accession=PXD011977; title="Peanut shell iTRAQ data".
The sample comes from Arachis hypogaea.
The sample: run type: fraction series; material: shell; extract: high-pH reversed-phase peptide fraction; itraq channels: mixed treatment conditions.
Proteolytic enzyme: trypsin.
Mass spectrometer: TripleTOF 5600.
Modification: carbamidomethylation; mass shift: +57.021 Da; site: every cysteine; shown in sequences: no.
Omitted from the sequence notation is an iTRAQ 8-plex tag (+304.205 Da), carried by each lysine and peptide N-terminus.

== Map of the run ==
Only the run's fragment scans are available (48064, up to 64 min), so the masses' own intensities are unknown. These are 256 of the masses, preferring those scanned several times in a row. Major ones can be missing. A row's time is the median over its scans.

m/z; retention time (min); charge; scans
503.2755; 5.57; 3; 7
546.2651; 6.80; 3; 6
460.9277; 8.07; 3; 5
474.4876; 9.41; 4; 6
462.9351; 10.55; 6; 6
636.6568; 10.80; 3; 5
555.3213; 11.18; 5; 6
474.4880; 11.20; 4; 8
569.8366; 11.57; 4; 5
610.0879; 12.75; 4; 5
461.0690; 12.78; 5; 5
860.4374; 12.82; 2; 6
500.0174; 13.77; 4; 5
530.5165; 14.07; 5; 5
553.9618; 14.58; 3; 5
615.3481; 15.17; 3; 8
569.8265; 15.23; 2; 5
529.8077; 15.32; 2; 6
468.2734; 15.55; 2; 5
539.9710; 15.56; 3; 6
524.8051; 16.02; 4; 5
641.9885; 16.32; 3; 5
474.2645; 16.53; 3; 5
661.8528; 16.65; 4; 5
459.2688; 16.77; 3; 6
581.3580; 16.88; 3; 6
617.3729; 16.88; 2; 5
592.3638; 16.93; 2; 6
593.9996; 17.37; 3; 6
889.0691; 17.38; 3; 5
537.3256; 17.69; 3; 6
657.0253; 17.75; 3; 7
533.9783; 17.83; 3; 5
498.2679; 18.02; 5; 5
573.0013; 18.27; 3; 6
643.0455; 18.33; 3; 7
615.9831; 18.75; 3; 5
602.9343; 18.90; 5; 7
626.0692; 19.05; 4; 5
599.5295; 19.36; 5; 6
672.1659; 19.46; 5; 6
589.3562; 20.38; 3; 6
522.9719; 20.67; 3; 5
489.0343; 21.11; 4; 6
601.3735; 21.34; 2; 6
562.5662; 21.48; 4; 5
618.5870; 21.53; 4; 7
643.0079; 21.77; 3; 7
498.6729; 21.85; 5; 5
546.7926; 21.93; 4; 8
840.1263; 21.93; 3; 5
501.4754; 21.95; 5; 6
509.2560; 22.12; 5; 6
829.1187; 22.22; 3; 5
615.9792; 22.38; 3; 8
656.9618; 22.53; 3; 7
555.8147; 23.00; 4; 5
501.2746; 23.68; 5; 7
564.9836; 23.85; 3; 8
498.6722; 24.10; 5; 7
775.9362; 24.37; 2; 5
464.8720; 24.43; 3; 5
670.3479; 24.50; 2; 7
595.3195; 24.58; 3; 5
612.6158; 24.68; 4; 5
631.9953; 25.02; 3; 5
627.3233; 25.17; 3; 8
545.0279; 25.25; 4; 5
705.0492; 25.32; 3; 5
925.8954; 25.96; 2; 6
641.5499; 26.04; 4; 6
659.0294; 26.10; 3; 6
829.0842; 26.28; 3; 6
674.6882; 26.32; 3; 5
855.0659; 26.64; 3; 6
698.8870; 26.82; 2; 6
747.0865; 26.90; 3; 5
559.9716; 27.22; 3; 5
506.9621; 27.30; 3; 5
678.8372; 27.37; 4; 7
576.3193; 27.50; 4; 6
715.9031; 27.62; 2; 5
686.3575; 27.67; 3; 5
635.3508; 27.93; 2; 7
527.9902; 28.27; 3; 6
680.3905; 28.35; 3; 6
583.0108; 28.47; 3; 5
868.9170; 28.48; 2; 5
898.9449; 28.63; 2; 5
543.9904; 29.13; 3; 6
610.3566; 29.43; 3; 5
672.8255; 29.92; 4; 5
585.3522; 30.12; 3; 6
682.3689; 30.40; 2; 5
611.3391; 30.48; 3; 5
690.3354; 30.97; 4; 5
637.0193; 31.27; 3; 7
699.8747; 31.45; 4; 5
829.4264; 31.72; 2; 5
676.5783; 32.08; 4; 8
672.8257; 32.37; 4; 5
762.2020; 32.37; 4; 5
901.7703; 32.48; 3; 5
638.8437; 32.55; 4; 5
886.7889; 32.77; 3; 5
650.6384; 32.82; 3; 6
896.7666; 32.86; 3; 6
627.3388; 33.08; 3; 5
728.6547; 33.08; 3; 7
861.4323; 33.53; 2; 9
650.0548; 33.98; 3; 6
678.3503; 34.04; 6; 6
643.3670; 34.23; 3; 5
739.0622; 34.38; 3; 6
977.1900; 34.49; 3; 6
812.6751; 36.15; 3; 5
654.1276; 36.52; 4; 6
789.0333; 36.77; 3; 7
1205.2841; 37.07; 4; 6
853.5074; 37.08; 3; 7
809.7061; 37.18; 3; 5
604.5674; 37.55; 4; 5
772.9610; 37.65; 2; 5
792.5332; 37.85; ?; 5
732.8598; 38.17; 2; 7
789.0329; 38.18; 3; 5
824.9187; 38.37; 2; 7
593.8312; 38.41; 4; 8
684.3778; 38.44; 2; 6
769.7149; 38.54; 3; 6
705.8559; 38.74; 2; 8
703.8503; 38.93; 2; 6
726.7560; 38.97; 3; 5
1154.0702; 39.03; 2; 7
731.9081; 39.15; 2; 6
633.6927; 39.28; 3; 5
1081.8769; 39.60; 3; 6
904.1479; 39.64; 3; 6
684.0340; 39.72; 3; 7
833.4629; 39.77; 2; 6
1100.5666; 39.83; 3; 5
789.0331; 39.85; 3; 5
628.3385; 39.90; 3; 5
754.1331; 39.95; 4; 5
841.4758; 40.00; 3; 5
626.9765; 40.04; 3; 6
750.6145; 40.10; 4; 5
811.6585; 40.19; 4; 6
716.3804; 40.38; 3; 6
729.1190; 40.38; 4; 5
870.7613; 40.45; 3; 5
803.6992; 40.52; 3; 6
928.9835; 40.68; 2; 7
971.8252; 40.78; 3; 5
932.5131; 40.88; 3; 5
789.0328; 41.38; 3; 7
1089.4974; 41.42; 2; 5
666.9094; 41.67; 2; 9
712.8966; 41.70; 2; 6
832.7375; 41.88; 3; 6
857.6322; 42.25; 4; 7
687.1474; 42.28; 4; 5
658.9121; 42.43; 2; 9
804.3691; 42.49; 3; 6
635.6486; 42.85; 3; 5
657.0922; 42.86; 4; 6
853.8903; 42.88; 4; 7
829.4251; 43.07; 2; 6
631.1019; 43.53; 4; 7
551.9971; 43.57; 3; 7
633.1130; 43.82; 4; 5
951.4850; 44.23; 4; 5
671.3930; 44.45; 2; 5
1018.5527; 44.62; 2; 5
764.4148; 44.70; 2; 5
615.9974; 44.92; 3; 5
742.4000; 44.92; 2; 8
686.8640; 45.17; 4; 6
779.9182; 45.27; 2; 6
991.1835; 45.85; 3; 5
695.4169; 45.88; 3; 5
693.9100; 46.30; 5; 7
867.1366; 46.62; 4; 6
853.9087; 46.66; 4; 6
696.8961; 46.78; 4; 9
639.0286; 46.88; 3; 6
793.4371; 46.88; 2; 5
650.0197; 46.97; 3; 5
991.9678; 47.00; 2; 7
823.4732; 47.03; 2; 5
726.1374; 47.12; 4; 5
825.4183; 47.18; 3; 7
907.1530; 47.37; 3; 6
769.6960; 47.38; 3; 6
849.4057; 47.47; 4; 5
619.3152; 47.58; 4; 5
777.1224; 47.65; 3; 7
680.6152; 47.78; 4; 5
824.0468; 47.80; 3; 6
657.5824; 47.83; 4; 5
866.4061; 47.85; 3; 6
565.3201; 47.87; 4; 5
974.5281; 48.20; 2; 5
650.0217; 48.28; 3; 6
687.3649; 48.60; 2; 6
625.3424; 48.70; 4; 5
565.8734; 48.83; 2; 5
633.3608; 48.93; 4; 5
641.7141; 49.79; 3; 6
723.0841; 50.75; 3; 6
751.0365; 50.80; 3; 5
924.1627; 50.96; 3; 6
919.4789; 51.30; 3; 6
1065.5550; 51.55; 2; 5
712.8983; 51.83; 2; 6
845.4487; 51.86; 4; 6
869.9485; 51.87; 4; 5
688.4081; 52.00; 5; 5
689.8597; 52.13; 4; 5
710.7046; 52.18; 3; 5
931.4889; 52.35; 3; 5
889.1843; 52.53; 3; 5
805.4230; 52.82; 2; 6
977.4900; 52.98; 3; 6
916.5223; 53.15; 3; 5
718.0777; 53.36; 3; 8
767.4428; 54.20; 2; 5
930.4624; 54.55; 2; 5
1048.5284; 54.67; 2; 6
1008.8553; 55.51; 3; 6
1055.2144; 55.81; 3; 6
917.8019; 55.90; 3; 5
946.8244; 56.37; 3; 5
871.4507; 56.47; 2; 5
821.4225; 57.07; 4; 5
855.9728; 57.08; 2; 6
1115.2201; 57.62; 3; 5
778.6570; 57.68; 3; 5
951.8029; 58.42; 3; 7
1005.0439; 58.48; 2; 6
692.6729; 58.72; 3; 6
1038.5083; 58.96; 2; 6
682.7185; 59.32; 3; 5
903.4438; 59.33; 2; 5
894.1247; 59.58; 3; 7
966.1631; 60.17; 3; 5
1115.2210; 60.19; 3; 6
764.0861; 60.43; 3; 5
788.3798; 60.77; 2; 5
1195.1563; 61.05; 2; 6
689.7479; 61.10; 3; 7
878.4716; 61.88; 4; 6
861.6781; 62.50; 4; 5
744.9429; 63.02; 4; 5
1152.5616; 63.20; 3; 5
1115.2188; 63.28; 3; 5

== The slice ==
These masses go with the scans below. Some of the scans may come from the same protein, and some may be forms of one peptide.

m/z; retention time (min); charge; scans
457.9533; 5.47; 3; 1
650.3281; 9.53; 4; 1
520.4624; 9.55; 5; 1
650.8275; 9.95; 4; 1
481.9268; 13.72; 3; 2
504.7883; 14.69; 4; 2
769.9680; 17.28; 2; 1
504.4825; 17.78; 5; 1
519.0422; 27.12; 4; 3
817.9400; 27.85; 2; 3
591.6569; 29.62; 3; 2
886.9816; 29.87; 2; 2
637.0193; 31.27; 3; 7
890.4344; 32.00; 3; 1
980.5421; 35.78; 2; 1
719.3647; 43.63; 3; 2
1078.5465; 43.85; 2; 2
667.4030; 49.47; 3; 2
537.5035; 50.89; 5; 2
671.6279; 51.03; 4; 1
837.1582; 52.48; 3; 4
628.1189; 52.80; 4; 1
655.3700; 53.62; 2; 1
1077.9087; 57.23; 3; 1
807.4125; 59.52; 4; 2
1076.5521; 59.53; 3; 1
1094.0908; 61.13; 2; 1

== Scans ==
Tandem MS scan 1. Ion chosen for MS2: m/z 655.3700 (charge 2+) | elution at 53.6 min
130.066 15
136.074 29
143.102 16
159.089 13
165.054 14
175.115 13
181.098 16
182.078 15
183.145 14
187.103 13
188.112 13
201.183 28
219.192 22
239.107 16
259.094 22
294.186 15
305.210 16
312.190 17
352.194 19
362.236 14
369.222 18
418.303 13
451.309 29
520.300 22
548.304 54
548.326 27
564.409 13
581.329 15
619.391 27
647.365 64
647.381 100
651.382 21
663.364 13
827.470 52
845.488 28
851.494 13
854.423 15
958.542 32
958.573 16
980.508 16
Best hit: GWVPTLLGY
Match confidence: 0.99
Source protein: Mitochondrial phosphate carrier protein (Ahy_B06g084556, A0A444YS77)
Ions assigned: Y immonium at 136.074, W immonium at 159.089, y1 at 182.078, y2 at 239.107, PTL internal at 312.190, b1 at 362.236, b2 at 548.304, a3 at 619.391, b3 at 647.381, y6 at 663.364, b5-H2O at 827.470, b5 at 845.488, b6 at 958.573

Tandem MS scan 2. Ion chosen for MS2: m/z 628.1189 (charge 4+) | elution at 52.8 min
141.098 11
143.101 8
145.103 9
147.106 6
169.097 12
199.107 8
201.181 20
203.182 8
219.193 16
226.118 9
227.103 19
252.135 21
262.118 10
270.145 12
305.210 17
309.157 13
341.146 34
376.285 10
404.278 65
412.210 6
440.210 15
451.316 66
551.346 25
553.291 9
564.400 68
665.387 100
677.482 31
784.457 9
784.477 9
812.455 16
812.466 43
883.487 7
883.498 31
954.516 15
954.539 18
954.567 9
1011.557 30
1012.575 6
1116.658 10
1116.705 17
Best hit: VFNFAAGPATLPENVLLK
Match confidence: 0.99
Source protein: Phosphoserine aminotransferase (Ahy_Scaffold1g107191, A0A444WUY4)
Ions assigned: PA internal at 169.097, PE-CO internal at 199.107, AGP internal at 226.118, PE internal at 227.103, PAT-H2O internal at 252.135, FN internal at 262.118, PAT internal at 270.145, whole tag at 305.210, PEN internal at 341.146, a1 at 376.285, b1 at 404.278, PENV internal at 440.210, y1 at 451.316, b2 at 551.346, y2 at 564.400, b3 at 665.387, y3 at 677.482, b4 at 812.466, b5 at 883.498, b6 at 954.539, b7 at 1011.557, y7 at 1116.705

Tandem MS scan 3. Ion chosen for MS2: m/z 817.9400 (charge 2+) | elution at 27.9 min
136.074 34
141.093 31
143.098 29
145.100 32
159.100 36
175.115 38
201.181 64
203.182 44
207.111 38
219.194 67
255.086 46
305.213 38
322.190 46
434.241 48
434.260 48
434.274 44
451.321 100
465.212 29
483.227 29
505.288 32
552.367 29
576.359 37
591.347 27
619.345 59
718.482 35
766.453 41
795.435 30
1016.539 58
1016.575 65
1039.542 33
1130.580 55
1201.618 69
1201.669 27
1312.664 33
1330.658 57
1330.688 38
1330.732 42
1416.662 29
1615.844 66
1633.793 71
Best hit: EANPGNALLEFR
Match confidence: 0.90
Source protein: D-glycerate 3-kinase (Ahy_B09g094763, A0A444XC45)
Ions assigned: y1 at 175.115, y2 at 322.190, b1 at 434.260, b2 at 505.288, a3 at 591.347, y9 at 1016.539, y10 at 1130.580, y11 at 1201.618

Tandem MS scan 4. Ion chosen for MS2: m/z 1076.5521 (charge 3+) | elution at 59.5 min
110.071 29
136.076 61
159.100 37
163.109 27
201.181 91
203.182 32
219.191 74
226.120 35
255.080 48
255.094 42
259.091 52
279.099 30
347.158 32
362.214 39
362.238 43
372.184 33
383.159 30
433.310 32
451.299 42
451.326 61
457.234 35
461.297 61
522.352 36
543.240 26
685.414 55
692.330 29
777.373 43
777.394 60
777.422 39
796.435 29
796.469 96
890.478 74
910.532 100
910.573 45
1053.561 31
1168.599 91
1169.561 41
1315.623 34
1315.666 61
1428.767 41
Best hit: GVSNDLYDFIQAFFEEHPQYAK at M+1
Match confidence: 0.98
Source protein: Carboxypeptidase (Ahy_A02g007846, A0A445EDI6)
Ions assigned: H immonium at 110.071, Y immonium at 136.076, PQ internal at 226.120, EE internal at 259.091, YD internal at 279.099, b1 at 362.238, a2 at 433.310, y1 at 451.326, b2 at 461.297, y2 at 522.352, y3 at 685.414, b5 at 777.394, y4-NH3 at 796.435, b6 at 890.478, y5 at 910.532, b7 at 1053.561, b8 at 1168.599, b9 at 1315.666

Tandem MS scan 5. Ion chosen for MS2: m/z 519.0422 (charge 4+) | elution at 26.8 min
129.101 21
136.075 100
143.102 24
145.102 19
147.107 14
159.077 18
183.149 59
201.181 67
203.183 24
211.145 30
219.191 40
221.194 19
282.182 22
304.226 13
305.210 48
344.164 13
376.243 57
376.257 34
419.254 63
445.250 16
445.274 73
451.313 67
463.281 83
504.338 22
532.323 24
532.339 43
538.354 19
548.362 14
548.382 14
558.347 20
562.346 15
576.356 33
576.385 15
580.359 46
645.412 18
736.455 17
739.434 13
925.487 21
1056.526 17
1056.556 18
Best hit: ASIYN[+0.9840]AMPLAGVEK
Match confidence: 0.95
Source protein: Phosphoserine aminotransferase (Ahy_Scaffold1g107191, A0A444WUY4)
Ions assigned: Y immonium at 136.075, PL-CO internal at 183.149, PL internal at 211.145, whole tag at 305.210, b1 at 376.243, b2-H2O at 445.274, y1 at 451.313, b2 at 463.281, a3 at 548.362, b3-H2O at 558.347, y2-H2O at 562.346, b3 at 576.356, y2 at 580.359, y4 at 736.455, b4 at 739.434, b6 at 925.487, b7 at 1056.526

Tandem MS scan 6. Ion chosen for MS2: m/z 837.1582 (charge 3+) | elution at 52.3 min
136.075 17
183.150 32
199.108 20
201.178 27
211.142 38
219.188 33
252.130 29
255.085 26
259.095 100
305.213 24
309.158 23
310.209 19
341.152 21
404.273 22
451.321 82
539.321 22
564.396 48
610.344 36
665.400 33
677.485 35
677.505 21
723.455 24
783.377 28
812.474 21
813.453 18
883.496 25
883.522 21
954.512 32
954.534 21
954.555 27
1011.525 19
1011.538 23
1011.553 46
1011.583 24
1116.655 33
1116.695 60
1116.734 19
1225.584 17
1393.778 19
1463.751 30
Same neutral mass as scan 2, at another charge and at about the same time. Recurring here: scan 2's b4, b5, b6, b7, y1, y2, y3 and y7.
Best hit: VFNFAAGPATLPENVLLK
Match confidence: 0.99
Source protein: Phosphoserine aminotransferase (Ahy_Scaffold1g107191, A0A444WUY4)
Ions assigned: whole tag at 305.213, b1 at 404.273, y1 at 451.321, y2 at 564.396, b3 at 665.400, y3 at 677.485, b4 at 812.474, b5 at 883.496, b6 at 954.534, b7 at 1011.553, y7 at 1116.695, b11 at 1393.778

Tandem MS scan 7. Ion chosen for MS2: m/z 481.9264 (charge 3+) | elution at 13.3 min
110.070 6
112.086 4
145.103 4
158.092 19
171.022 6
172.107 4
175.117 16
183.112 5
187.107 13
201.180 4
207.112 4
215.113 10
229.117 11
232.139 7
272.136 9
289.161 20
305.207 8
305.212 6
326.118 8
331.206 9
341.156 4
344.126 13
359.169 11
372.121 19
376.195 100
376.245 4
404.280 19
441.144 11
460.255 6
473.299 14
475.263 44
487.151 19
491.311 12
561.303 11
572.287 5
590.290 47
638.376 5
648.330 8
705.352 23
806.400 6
Best hit: VSFTGSTEVGR
Match confidence: 0.99
Source protein: Aldehyde dehydrogenase 1 (Ahy_B05g074906, A0A444Z013)
Ions assigned: R-NH3 immonium at 112.086, y1-NH3 at 158.092, y1 at 175.117, y2-NH3 at 215.113, y2 at 232.139, whole tag at 305.212, y3 at 331.206, b1 at 404.280, y4 at 460.255, b2-H2O at 473.299, b2 at 491.311, y5 at 561.303, b3 at 638.376, y6 at 648.330, y7 at 705.352, y8 at 806.400

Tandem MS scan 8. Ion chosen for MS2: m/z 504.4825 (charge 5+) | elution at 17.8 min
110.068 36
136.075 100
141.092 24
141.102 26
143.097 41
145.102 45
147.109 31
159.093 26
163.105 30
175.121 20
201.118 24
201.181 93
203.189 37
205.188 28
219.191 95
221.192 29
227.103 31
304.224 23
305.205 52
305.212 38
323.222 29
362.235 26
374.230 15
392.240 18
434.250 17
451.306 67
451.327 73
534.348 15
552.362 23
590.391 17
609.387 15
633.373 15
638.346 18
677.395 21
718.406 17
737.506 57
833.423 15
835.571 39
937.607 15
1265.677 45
Best hit: KYYSDLAGPEYATK
Match confidence: 0.90
Source protein: Mitochondrial phosphate carrier protein (Ahy_B06g084556, A0A444YS77)
Ions assigned: Y immonium at 136.075, whole tag at 305.212, y1 at 451.327, y2-H2O at 534.348, y2 at 552.362, b1 at 737.506, b5 at 1265.677

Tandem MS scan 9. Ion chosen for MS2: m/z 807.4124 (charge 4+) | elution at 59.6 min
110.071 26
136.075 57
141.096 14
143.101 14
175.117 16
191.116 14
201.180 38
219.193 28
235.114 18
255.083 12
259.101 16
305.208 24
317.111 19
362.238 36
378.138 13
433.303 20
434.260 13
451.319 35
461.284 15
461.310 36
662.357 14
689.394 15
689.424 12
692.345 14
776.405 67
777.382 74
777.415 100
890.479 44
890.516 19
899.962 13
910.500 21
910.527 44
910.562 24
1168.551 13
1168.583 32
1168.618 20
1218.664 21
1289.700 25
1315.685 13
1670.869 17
Best hit: GVSNDLYDFIQAFFEEHPQYAK
Match confidence: 0.90
Source protein: Carboxypeptidase (Ahy_A02g007846, A0A445EDI6)
Ions assigned: H immonium at 110.071, Y immonium at 136.075, SND internal at 317.111, b1 at 362.238, a2 at 433.303, y1 at 451.319, b2 at 461.310, y20++++ at 692.345, b5 at 777.415, b6 at 890.479, y12++ at 899.962, y5 at 910.527, b8 at 1168.583, y11 at 1670.869

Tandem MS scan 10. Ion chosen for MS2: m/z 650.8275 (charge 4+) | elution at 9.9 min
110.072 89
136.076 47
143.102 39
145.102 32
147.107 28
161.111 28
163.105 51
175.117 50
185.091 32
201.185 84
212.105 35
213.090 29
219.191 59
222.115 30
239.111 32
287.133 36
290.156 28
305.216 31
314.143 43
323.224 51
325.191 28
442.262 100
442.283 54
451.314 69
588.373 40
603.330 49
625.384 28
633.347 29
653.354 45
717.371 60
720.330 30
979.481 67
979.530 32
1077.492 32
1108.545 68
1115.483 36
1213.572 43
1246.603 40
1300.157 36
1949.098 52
Best hit: HPNITQGAETHEYVNSNLNR at M+2
Match confidence: 0.55
Alternatives: HPN[+0.9840]ITQGAETHEYVNSNLNR at M+1, probability 0.15; HPNITQ[+0.9840]GAETHEYVNSNLNR at M+1, probability 0.05; none of these, probability 0.25
The extra dalton could be deamidation or an isotope peak.
Source protein: RRM domain-containing protein (Ahy_B05g073809, A0A444YX30), if the peptide is right
Ions assigned, taking the likeliest candidate: H immonium at 110.072, Y immonium at 136.076, y1 at 175.117, whole tag at 305.216, PNI internal at 325.191, b1 at 442.283, y5 at 603.330, a3 at 625.384, y6 at 717.371, y8 at 979.481, y9 at 1108.545

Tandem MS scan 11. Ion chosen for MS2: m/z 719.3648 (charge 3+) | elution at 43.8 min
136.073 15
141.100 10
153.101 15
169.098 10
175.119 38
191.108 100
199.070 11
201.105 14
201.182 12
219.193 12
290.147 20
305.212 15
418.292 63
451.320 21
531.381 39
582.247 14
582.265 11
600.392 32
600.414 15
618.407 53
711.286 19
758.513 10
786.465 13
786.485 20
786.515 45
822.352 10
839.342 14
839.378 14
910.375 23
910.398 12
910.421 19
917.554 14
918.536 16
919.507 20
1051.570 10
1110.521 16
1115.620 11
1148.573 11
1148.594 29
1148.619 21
Best hit: LISPAMESLAQEYEDR
Match confidence: 0.99
Source protein: Thioredoxin domain-containing protein (Ahy_B09g099668, A0A444XUD8)
Ions assigned: Y immonium at 136.073, PA internal at 169.098, y1 at 175.119, y2 at 290.147, whole tag at 305.212, b1 at 418.292, b2 at 531.381, y4 at 582.247, b3-H2O at 600.392, b3 at 618.407, y5 at 711.286, b5 at 786.515, y6 at 839.342, y7 at 910.398, b6 at 917.554, y9 at 1110.521, b8-H2O at 1115.620

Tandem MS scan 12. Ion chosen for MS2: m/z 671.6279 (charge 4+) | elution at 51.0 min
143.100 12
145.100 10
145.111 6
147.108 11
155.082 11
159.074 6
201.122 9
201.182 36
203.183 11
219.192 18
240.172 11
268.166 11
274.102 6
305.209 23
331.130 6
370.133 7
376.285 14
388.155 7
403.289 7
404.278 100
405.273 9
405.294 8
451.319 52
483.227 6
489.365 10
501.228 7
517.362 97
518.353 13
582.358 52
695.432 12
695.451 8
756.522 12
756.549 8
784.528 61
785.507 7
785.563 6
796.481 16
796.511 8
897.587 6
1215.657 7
Best hit: VLPGLLGGSADLASSNMTLMK
Match confidence: 0.90
Source protein: transketolase (Ahy_A02g006335, A0A445EA33)
Ions assigned: PG internal at 155.082, LPG internal at 268.166, SAD internal at 274.102, a1 at 376.285, b1 at 404.278, y1 at 451.319, a2 at 489.365, b2 at 517.362, y2 at 582.358, y3 at 695.451, b5 at 784.528, y4 at 796.481, y8 at 1215.657

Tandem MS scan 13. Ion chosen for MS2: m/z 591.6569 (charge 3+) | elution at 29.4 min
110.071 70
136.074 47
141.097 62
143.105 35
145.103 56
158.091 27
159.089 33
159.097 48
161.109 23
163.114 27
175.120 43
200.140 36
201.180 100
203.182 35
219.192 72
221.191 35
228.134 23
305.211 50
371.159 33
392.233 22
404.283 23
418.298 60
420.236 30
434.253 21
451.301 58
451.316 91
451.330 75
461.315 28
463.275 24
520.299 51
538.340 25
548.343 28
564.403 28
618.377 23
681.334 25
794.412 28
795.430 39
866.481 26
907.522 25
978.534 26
Best hit: SAGFQALIQYQSR
Match confidence: 0.99
Source protein: RRM domain-containing protein (Ahy_B05g073809, A0A444YX30)
Ions assigned: Y immonium at 136.074, y1-NH3 at 158.091, y1 at 175.120, whole tag at 305.211, b2 at 463.275, b3 at 520.299, y5 at 681.334, y6 at 794.412, b5 at 795.430, b6 at 866.481, y8 at 978.534

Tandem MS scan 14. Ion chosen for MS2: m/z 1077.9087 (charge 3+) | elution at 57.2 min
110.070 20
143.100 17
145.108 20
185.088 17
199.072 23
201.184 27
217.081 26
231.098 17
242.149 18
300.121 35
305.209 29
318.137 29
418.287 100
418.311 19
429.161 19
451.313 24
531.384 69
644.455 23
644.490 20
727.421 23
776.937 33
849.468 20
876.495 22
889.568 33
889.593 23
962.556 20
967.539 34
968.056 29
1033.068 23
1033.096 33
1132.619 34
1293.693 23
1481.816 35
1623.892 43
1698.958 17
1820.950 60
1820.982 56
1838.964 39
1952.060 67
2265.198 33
Best hit: IIISGTPEQTHAAQSLIQAFVLSETESG
Match confidence: 0.90
Source protein: K Homology domain-containing protein (Ahy_A08g038666, A0A445BU01)
Ions assigned: H immonium at 110.070, SE-H2O internal at 199.072, SE internal at 217.081, ET internal at 231.098, IQ internal at 242.149, whole tag at 305.209, b1 at 418.287, b2 at 531.384, b3 at 644.455, b12++ at 776.937, b14++ at 876.495, b6 at 889.568, b16-H2O++ at 967.539, b17++ at 1033.096, b19++ at 1132.619, b11 at 1481.816, b13 at 1623.892, b15-H2O at 1820.982, b15 at 1838.964, b16 at 1952.060

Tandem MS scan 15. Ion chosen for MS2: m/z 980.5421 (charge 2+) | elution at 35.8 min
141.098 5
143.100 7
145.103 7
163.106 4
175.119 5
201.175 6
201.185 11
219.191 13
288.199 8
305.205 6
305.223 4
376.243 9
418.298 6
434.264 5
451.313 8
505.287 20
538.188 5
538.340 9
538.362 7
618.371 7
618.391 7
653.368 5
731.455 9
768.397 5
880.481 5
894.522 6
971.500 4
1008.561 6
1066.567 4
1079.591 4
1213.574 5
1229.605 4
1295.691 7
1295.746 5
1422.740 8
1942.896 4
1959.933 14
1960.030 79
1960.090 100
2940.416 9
Best hit: AEILYNAIDDSK
Match confidence: 0.99
Source protein: Phosphoserine aminotransferase (Ahy_Scaffold1g107191, A0A444WUY4)
Ions assigned: b1 at 376.243, y1 at 451.313, b2 at 505.287, y2 at 538.340, b3 at 618.371, y3 at 653.368, b4 at 731.455, y4 at 768.397, b5 at 894.522, b6 at 1008.561, y7 at 1066.567, b7 at 1079.591, y8 at 1229.605, b10 at 1422.740

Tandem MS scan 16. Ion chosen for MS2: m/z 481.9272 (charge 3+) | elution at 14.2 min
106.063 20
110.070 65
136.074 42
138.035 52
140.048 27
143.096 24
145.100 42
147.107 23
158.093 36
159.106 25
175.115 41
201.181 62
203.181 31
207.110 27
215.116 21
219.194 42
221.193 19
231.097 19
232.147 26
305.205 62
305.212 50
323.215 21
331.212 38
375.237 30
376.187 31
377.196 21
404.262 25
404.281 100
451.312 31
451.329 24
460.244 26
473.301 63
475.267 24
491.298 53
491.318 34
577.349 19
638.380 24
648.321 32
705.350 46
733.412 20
Same precursor as scan 7. Shared peaks include scan 7's b1, b2, b3, y3, y4, y6 and y7.
Best hit: VSFTGSTEVGR
Match confidence: 0.95
Source protein: Aldehyde dehydrogenase 1 (Ahy_B05g074906, A0A444Z013)
Ions assigned: y1-NH3 at 158.093, y2-NH3 at 215.116, whole tag at 305.212, y3 at 331.212, b1 at 404.281, y4 at 460.244, b2-H2O at 473.301, b2 at 491.318, b3 at 638.380, y6 at 648.321, y7 at 705.350

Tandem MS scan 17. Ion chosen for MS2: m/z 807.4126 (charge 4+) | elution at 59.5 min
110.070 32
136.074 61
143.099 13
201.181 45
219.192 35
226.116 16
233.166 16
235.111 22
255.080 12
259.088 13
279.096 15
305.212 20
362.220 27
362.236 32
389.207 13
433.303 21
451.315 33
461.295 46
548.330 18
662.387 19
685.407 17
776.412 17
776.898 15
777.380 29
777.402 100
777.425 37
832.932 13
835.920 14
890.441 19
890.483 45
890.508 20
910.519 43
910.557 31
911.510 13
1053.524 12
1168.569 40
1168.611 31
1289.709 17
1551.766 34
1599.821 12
The same precursor as scan 9 and at about the same time. Recurring here: that scan's b1, b5, b6, b8, y1 and y5.
Best hit: GVSNDLYDFIQAFFEEHPQYAK
Match confidence: 0.99
Source protein: Carboxypeptidase (Ahy_A02g007846, A0A445EDI6)
Ions assigned: H immonium at 110.070, Y immonium at 136.074, PQ internal at 226.116, EE internal at 259.088, YD internal at 279.096, whole tag at 305.212, b1 at 362.236, a2 at 433.303, y1 at 451.315, b2 at 461.295, b3 at 548.330, b4 at 662.387, y3 at 685.407, b5 at 777.402, y11++ at 835.920, b6 at 890.483, y5 at 910.519, b7 at 1053.524, b8 at 1168.569, y10 at 1599.821

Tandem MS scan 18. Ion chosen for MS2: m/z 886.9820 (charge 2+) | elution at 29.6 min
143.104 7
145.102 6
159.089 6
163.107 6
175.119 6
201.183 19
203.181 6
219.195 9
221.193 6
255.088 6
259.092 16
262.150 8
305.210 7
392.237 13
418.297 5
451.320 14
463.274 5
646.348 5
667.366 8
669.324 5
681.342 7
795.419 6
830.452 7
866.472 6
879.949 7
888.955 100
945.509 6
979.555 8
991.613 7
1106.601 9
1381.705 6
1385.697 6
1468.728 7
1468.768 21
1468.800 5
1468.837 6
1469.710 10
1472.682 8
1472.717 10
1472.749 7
Same neutral mass as scan 13, at another charge and at about the same time. Recurring here: scan 13's b2, b5, b6, y1 and y5.
Best hit: SAGFQALIQYQSR
Match confidence: 0.99
Source protein: RRM domain-containing protein (Ahy_B05g073809, A0A444YX30)
Ions assigned: y1 at 175.119, y2 at 262.150, whole tag at 305.210, b1 at 392.237, b2 at 463.274, b4 at 667.366, y5 at 681.342, b5 at 795.419, b6 at 866.472, b7 at 979.555, y9 at 1106.601, y12 at 1381.705

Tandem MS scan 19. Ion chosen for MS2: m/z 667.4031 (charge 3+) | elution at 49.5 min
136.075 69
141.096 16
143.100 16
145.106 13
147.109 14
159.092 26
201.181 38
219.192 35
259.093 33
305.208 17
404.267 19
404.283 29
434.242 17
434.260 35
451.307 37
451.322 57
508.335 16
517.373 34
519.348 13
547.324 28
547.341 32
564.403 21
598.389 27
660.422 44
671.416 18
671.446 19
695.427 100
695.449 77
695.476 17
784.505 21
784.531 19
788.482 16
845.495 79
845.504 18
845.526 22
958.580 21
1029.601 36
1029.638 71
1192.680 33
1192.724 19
Best hit: ELIQGLAYIPFK
Match confidence: 0.99
Source protein: tRNA (guanine(10)-N(2))-methyltransferase (Ahy_B03g062185, A0A444ZTN2)
Ions assigned: Y immonium at 136.075, b1 at 434.260, y1 at 451.322, a2 at 519.348, b2 at 547.341, y2 at 598.389, b3 at 660.422, y3 at 695.449, b4 at 788.482, b5 at 845.504, b6 at 958.580, b7 at 1029.638, b8 at 1192.680

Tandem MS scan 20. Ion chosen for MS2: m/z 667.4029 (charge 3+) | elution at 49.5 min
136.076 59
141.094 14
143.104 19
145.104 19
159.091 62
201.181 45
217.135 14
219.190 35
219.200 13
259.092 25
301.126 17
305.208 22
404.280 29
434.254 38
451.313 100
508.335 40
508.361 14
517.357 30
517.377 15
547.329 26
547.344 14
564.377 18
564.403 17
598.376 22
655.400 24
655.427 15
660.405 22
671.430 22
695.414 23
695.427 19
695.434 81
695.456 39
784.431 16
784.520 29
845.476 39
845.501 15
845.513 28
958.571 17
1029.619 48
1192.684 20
The same precursor as scan 19 and at about the same time. Recurring here: that scan's b2, b5, b6, b7, b8, y1, y2 and y3.
Best hit: ELIQGLAYIPFK
Match confidence: 0.99
Source protein: tRNA (guanine(10)-N(2))-methyltransferase (Ahy_B03g062185, A0A444ZTN2)
Ions assigned: Y immonium at 136.076, whole tag at 305.208, b1 at 434.254, y1 at 451.313, b2 at 547.344, y2 at 598.376, y3 at 695.434, b5 at 845.501, b6 at 958.571, b7 at 1029.619, b8 at 1192.684

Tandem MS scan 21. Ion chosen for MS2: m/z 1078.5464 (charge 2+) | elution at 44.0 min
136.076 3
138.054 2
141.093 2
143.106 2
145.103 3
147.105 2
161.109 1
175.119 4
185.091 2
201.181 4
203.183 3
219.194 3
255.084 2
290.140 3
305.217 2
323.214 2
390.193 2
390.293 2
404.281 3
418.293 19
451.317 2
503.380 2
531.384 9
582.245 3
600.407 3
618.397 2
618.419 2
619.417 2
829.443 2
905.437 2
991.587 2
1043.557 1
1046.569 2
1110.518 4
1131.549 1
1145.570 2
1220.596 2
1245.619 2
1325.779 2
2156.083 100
Same neutral mass as scan 11, at another charge and at about the same time. Recurring here: that scan's b1, b2, b3, y1, y2, y4 and y9.
Best hit: LISPAMESLAQEYEDR
Match confidence: 0.90
Source protein: Thioredoxin domain-containing protein (Ahy_B09g099668, A0A444XUD8)
Ions assigned: Y immonium at 136.076, y1 at 175.119, y2 at 290.140, b1 at 418.293, a2 at 503.380, b2 at 531.384, y4 at 582.245, b3-H2O at 600.407, b3 at 618.419, b7 at 1046.569, y9 at 1110.518, precursor at 2156.083

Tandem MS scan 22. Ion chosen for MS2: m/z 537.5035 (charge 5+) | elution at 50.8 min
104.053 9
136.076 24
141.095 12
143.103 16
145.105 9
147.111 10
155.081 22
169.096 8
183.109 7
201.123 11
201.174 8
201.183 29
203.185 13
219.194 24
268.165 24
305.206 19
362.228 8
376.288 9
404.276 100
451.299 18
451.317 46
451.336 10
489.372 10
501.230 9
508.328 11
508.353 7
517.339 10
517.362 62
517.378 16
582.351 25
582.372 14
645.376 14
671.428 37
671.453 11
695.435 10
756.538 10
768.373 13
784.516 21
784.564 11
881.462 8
Same neutral mass as scan 12, at another charge and at about the same time. The peaks in common include scan 12's b1, b2, b5, y1, y2 and y3.
Best hit: VLPGLLGGSADLASSNMTLMK
Match confidence: 0.90
Source protein: transketolase (Ahy_A02g006335, A0A445EA33)
Ions assigned: M immonium at 104.053, PG internal at 155.081, LPG internal at 268.165, a1 at 376.288, b1 at 404.276, y1 at 451.317, a2 at 489.372, b2 at 517.362, y2 at 582.351, b4 at 671.428, y3 at 695.435, b5 at 784.516

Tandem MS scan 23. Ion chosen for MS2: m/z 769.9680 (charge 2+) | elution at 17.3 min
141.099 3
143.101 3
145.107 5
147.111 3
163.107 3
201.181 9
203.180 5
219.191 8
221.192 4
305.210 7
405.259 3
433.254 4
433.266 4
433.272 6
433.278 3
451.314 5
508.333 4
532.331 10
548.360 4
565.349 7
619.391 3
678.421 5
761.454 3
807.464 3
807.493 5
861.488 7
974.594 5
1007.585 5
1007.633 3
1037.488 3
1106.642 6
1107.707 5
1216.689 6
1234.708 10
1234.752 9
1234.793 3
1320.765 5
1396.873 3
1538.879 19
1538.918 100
Best hit: QVSLELGGK
Match confidence: 0.99
Source protein: Aldehyde dehydrogenase 1 (Ahy_B05g074906, A0A444Z013)
Ions assigned: whole tag at 305.210, b1 at 433.272, y1 at 451.314, y2 at 508.333, b2 at 532.331, y3 at 565.349, precursor-NH3++ at 761.454, y5 at 807.493, b5 at 861.488, b6 at 974.594, y7 at 1007.585, y8 at 1106.642, precursor at 1538.918

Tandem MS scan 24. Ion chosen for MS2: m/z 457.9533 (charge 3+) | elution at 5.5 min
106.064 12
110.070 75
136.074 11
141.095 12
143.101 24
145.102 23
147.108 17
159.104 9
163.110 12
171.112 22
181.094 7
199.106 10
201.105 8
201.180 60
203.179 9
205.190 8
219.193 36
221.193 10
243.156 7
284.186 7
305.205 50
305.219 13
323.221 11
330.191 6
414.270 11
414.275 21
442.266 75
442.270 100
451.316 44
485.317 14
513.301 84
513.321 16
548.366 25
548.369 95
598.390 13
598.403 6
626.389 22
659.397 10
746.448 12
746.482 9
Best hit: HAIPTPK
Match confidence: 0.98
Source protein: Mitochondrial phosphate carrier protein (Ahy_B06g084556, A0A444YS77)
Ions assigned: H immonium at 110.070, PT-CO internal at 171.112, PT internal at 199.106, a1 at 414.275, b1 at 442.270, y1 at 451.316, a2 at 485.317, b2 at 513.301, y2 at 548.369, b3 at 626.389

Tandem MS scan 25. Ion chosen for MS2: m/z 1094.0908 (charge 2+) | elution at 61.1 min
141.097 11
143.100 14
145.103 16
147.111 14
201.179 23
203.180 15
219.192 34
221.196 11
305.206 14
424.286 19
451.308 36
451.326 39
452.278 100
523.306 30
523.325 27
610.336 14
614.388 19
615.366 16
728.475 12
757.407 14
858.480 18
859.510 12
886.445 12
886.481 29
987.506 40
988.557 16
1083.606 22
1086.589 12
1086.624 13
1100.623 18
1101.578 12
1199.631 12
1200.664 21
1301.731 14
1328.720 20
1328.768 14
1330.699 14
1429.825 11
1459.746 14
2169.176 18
Best hit: FASFETIVEMIYK at M+1
Match confidence: 0.90
Source protein: Mitochondrial phosphate carrier protein (Ahy_B06g084556, A0A444YS77)
Ions assigned: a1 at 424.286, y1 at 451.326, b1 at 452.278, b2 at 523.325, y2 at 614.388, b4 at 757.407, b5 at 886.445, b6 at 987.506, y6 at 1086.624, b9 at 1328.720, b10 at 1459.746

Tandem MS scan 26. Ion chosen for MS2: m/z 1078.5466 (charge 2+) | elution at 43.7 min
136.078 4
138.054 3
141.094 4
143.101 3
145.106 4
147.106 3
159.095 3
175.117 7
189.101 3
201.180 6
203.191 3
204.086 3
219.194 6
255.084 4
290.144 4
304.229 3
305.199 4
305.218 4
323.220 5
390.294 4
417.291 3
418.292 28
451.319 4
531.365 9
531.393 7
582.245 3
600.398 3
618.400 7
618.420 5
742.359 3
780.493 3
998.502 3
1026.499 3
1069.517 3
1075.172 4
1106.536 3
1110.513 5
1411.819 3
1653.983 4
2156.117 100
The same precursor as scan 21 and at about the same time. Shared peaks include scan 21's b1, y1, y2, y4 and y9.
Best hit: LISPAMESLAQEYEDR
Match confidence: 0.90
Source protein: Thioredoxin domain-containing protein (Ahy_B09g099668, A0A444XUD8)
Ions assigned: Y immonium at 136.078, y1 at 175.117, y2 at 290.144, a1 at 390.294, b1 at 418.292, y4 at 582.245, b3-H2O at 600.398, b3 at 618.400, precursor-H2O++ at 1069.517, y9 at 1110.513

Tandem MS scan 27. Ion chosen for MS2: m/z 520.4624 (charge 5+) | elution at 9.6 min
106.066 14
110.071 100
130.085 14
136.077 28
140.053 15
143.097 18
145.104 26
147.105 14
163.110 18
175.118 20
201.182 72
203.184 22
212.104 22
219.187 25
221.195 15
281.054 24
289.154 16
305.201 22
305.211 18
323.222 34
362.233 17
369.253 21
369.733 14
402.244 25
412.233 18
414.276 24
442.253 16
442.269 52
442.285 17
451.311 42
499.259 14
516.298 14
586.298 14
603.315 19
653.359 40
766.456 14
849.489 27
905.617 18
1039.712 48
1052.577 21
Best hit: HPNITQGAETHEYVNSNLNR
Match confidence: 0.90
Source protein: RRM domain-containing protein (Ahy_B05g073809, A0A444YX30)
Ions assigned: H immonium at 110.071, Y immonium at 136.077, y1 at 175.118, PN internal at 212.104, whole tag at 305.211, y3 at 402.244, a1 at 414.276, b1 at 442.269, y4-NH3 at 499.259, y4 at 516.298, y5-NH3 at 586.298, y5 at 603.315, b3 at 653.359, b4 at 766.456, b5-H2O at 849.489, b7 at 1052.577

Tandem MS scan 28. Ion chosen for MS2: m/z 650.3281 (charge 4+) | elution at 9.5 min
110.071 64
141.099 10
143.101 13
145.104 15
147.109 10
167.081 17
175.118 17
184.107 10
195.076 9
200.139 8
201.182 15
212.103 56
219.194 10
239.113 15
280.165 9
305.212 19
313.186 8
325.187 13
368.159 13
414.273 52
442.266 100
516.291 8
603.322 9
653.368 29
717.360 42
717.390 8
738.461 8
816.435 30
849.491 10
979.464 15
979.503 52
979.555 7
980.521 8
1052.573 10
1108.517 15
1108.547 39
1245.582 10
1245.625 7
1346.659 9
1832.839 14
Same neutral mass as scan 27, in a different charge state and at about the same time. Recurring here: scan 27's b1, b3, b7, y1, y4 and y5.
Best hit: HPNITQGAETHEYVNSNLNR
Match confidence: 0.99
Source protein: RRM domain-containing protein (Ahy_B05g073809, A0A444YX30)
Ions assigned: H immonium at 110.071, y1 at 175.118, PN-CO internal at 184.107, PN internal at 212.103, TH internal at 239.113, whole tag at 305.212, PNI internal at 325.187, ETH internal at 368.159, a1 at 414.273, b1 at 442.266, y4 at 516.291, y5 at 603.322, b3 at 653.368, y6 at 717.360, y7 at 816.435, b5-H2O at 849.491, y8 at 979.503, b7 at 1052.573, y9 at 1108.547, y10 at 1245.582, y11 at 1346.659, y16 at 1832.839

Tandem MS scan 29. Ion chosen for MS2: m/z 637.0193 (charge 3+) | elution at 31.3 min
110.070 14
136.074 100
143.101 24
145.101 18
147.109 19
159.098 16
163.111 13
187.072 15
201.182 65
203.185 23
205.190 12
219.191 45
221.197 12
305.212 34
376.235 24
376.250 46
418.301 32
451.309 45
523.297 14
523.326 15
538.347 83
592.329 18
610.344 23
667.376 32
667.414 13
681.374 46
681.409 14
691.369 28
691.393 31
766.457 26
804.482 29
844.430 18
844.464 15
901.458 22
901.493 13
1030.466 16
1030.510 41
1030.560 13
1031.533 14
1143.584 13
Best hit: AFSAYGEIVESK
Match confidence: 0.70
Alternatives: AFSSFGEIVESK, probability 0.25
Different peptides fit this precursor.
Source protein: RRM domain-containing protein (Ahy_B03g068103, A0A445A903), if the peptide is right
Ions assigned, taking the likeliest candidate: Y immonium at 136.074, whole tag at 305.212, b1 at 376.250, y1 at 451.309, b2 at 523.326, y2 at 538.347, b3-H2O at 592.329, b3 at 610.344, y3 at 667.376, b4 at 681.374, y4 at 766.457, b5 at 844.464, b6 at 901.458, b7 at 1030.510, b8 at 1143.584

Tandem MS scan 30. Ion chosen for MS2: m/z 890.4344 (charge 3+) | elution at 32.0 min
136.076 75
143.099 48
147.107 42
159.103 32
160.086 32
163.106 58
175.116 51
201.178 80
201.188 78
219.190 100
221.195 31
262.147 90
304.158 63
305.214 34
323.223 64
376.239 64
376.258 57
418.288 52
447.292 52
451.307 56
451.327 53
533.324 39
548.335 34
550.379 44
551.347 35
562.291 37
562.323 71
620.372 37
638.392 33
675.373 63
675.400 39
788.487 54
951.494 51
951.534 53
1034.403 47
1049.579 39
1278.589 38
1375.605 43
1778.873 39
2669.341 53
Best hit: AAN[+0.9840]LLYVDQPTGTGFSYSTDSR at M+1
Match confidence: 0.75
Alternatives: AAN[+0.9840]LLYVDQ[+0.9840]PTGTGFSYSTDSR, probability 0.15
The extra dalton could be deamidation or an isotope peak.
Source protein: Carboxypeptidase (Ahy_A02g007846, A0A445EDI6)
Ions assigned, taking the likeliest candidate: Y immonium at 136.076, y1 at 175.116, y2 at 262.147, whole tag at 305.214, b2 at 447.292, b3 at 562.323, b4 at 675.400, b5 at 788.487, b6 at 951.534, y13 at 1375.605

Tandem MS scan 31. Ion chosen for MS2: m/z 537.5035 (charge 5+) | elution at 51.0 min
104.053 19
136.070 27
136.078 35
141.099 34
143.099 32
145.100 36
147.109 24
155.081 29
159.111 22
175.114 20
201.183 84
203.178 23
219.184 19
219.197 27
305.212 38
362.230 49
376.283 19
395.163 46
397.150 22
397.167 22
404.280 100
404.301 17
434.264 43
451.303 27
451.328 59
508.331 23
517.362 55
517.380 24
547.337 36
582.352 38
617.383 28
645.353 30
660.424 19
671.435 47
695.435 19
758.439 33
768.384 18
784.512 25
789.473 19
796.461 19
The same precursor as scan 22 and at about the same time. Shared peaks include scan 22's b1, b2, b4, b5, y2 and y3.
Best hit: VLPGLLGGSADLASSNMTLMK
Match confidence: 0.90
Source protein: transketolase (Ahy_A02g006335, A0A445EA33)
Ions assigned: M immonium at 104.053, whole tag at 305.212, a1 at 376.283, b1 at 404.280, b2 at 517.362, y2 at 582.352, b4 at 671.435, y3 at 695.435, b5 at 784.512

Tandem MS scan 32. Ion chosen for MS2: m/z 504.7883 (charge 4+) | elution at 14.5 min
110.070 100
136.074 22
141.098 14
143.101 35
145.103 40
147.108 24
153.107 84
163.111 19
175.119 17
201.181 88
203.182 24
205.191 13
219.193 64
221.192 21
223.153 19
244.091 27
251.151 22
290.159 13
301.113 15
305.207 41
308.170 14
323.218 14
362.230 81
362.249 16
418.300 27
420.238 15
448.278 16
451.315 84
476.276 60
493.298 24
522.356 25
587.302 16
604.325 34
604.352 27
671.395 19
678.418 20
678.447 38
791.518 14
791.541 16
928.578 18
Best hit: GNQANEGIHINLK
Match confidence: 0.99
Source protein: Carboxypeptidase (Ahy_A02g007846, A0A445EDI6)
Ions assigned: H immonium at 110.070, NEG internal at 301.113, whole tag at 305.207, GIH internal at 308.170, b1 at 362.230, a2 at 448.278, y1 at 451.315, b2 at 476.276, b3-NH3 at 587.302, b3 at 604.325, y9++ at 671.395, y3 at 678.447, y4 at 791.518, y5 at 928.578

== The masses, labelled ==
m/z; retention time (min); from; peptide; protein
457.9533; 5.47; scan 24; HAIPTPK; Mitochondrial phosphate carrier protein (A0A444YS77)
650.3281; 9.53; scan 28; HPNITQGAETHEYVNSNLNR; RRM domain-containing protein (A0A444YX30)
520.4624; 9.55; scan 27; HPNITQGAETHEYVNSNLNR; RRM domain-containing protein (A0A444YX30)
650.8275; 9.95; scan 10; HPNITQGAETHEYVNSNLNR at M+2 (uncertain); RRM domain-containing protein (A0A444YX30), if the peptide is right
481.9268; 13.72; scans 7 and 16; VSFTGSTEVGR; Aldehyde dehydrogenase 1 (A0A444Z013)
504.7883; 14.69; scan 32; GNQANEGIHINLK; Carboxypeptidase (A0A445EDI6)
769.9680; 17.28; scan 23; QVSLELGGK; Aldehyde dehydrogenase 1 (A0A444Z013)
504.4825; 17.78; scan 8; KYYSDLAGPEYATK; Mitochondrial phosphate carrier protein (A0A444YS77)
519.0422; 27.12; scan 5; ASIYN[+0.9840]AMPLAGVEK; Phosphoserine aminotransferase (A0A444WUY4)
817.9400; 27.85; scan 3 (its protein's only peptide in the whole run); EANPGNALLEFR; D-glycerate 3-kinase (A0A444XC45) (rests on one peptide)
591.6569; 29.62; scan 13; SAGFQALIQYQSR; RRM domain-containing protein (A0A444YX30)
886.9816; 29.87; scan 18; SAGFQALIQYQSR; RRM domain-containing protein (A0A444YX30)
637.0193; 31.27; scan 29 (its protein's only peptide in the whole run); AFSAYGEIVESK (uncertain); RRM domain-containing protein (A0A445A903), if the peptide is right (rests on one peptide)
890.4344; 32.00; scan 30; AAN[+0.9840]LLYVDQPTGTGFSYSTDSR at M+1 (uncertain); Carboxypeptidase (A0A445EDI6)
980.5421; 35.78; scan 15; AEILYNAIDDSK; Phosphoserine aminotransferase (A0A444WUY4)
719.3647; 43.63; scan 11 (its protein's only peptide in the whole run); LISPAMESLAQEYEDR; Thioredoxin domain-containing protein (A0A444XUD8) (rests on one peptide)
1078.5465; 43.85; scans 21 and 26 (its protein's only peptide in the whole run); LISPAMESLAQEYEDR; Thioredoxin domain-containing protein (A0A444XUD8) (rests on one peptide)
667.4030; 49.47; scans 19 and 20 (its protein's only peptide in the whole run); ELIQGLAYIPFK; tRNA (guanine(10)-N(2))-methyltransferase (A0A444ZTN2) (rests on one peptide)
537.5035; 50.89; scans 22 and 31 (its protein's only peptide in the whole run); VLPGLLGGSADLASSNMTLMK; transketolase (A0A445EA33) (rests on one peptide)
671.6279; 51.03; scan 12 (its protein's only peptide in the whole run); VLPGLLGGSADLASSNMTLMK; transketolase (A0A445EA33) (rests on one peptide)
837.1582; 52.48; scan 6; VFNFAAGPATLPENVLLK; Phosphoserine aminotransferase (A0A444WUY4)
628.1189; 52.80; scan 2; VFNFAAGPATLPENVLLK; Phosphoserine aminotransferase (A0A444WUY4)
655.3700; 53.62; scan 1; GWVPTLLGY; Mitochondrial phosphate carrier protein (A0A444YS77)
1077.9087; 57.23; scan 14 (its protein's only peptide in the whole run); IIISGTPEQTHAAQSLIQAFVLSETESG; K Homology domain-containing protein (A0A445BU01) (rests on one peptide)
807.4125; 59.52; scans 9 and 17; GVSNDLYDFIQAFFEEHPQYAK; Carboxypeptidase (A0A445EDI6)
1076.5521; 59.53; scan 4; GVSNDLYDFIQAFFEEHPQYAK at M+1; Carboxypeptidase (A0A445EDI6)
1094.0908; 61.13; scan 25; FASFETIVEMIYK at M+1; Mitochondrial phosphate carrier protein (A0A444YS77)

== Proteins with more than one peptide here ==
- Scans 1, 8, 24 and 25: 4 peptides of Mitochondrial phosphate carrier protein (Ahy_B06g084556, A0A444YS77). These scans cover residues 129-137, 153-166 and 266-285 of its 396 residues.
- Scans 2, 5, 6 and 15: 3 peptides of Phosphoserine aminotransferase (Ahy_Scaffold1g107191, A0A444WUY4). These scans cover residues 66-83, 333-344 and 397-410 of its 423 residues.
- Scans 4, 9, 17, 30 and 32: 3 peptides of Carboxypeptidase (Ahy_A02g007846, A0A445EDI6). These scans cover residues 168-189, 197-218 and 243-255 of its 509 residues.
- Scans 7, 16 and 23: 2 peptides of Aldehyde dehydrogenase 1 (Ahy_B05g074906, A0A444Z013). These scans cover residues 239-249 and 262-270 of its 499 residues.
- Scans 13, 18, 27 and 28: 2 peptides of RRM domain-containing protein (Ahy_B05g073809, A0A444YX30). These scans cover residues 135-147 and 331-350 of its 444 residues. Scan 10 may belong here too.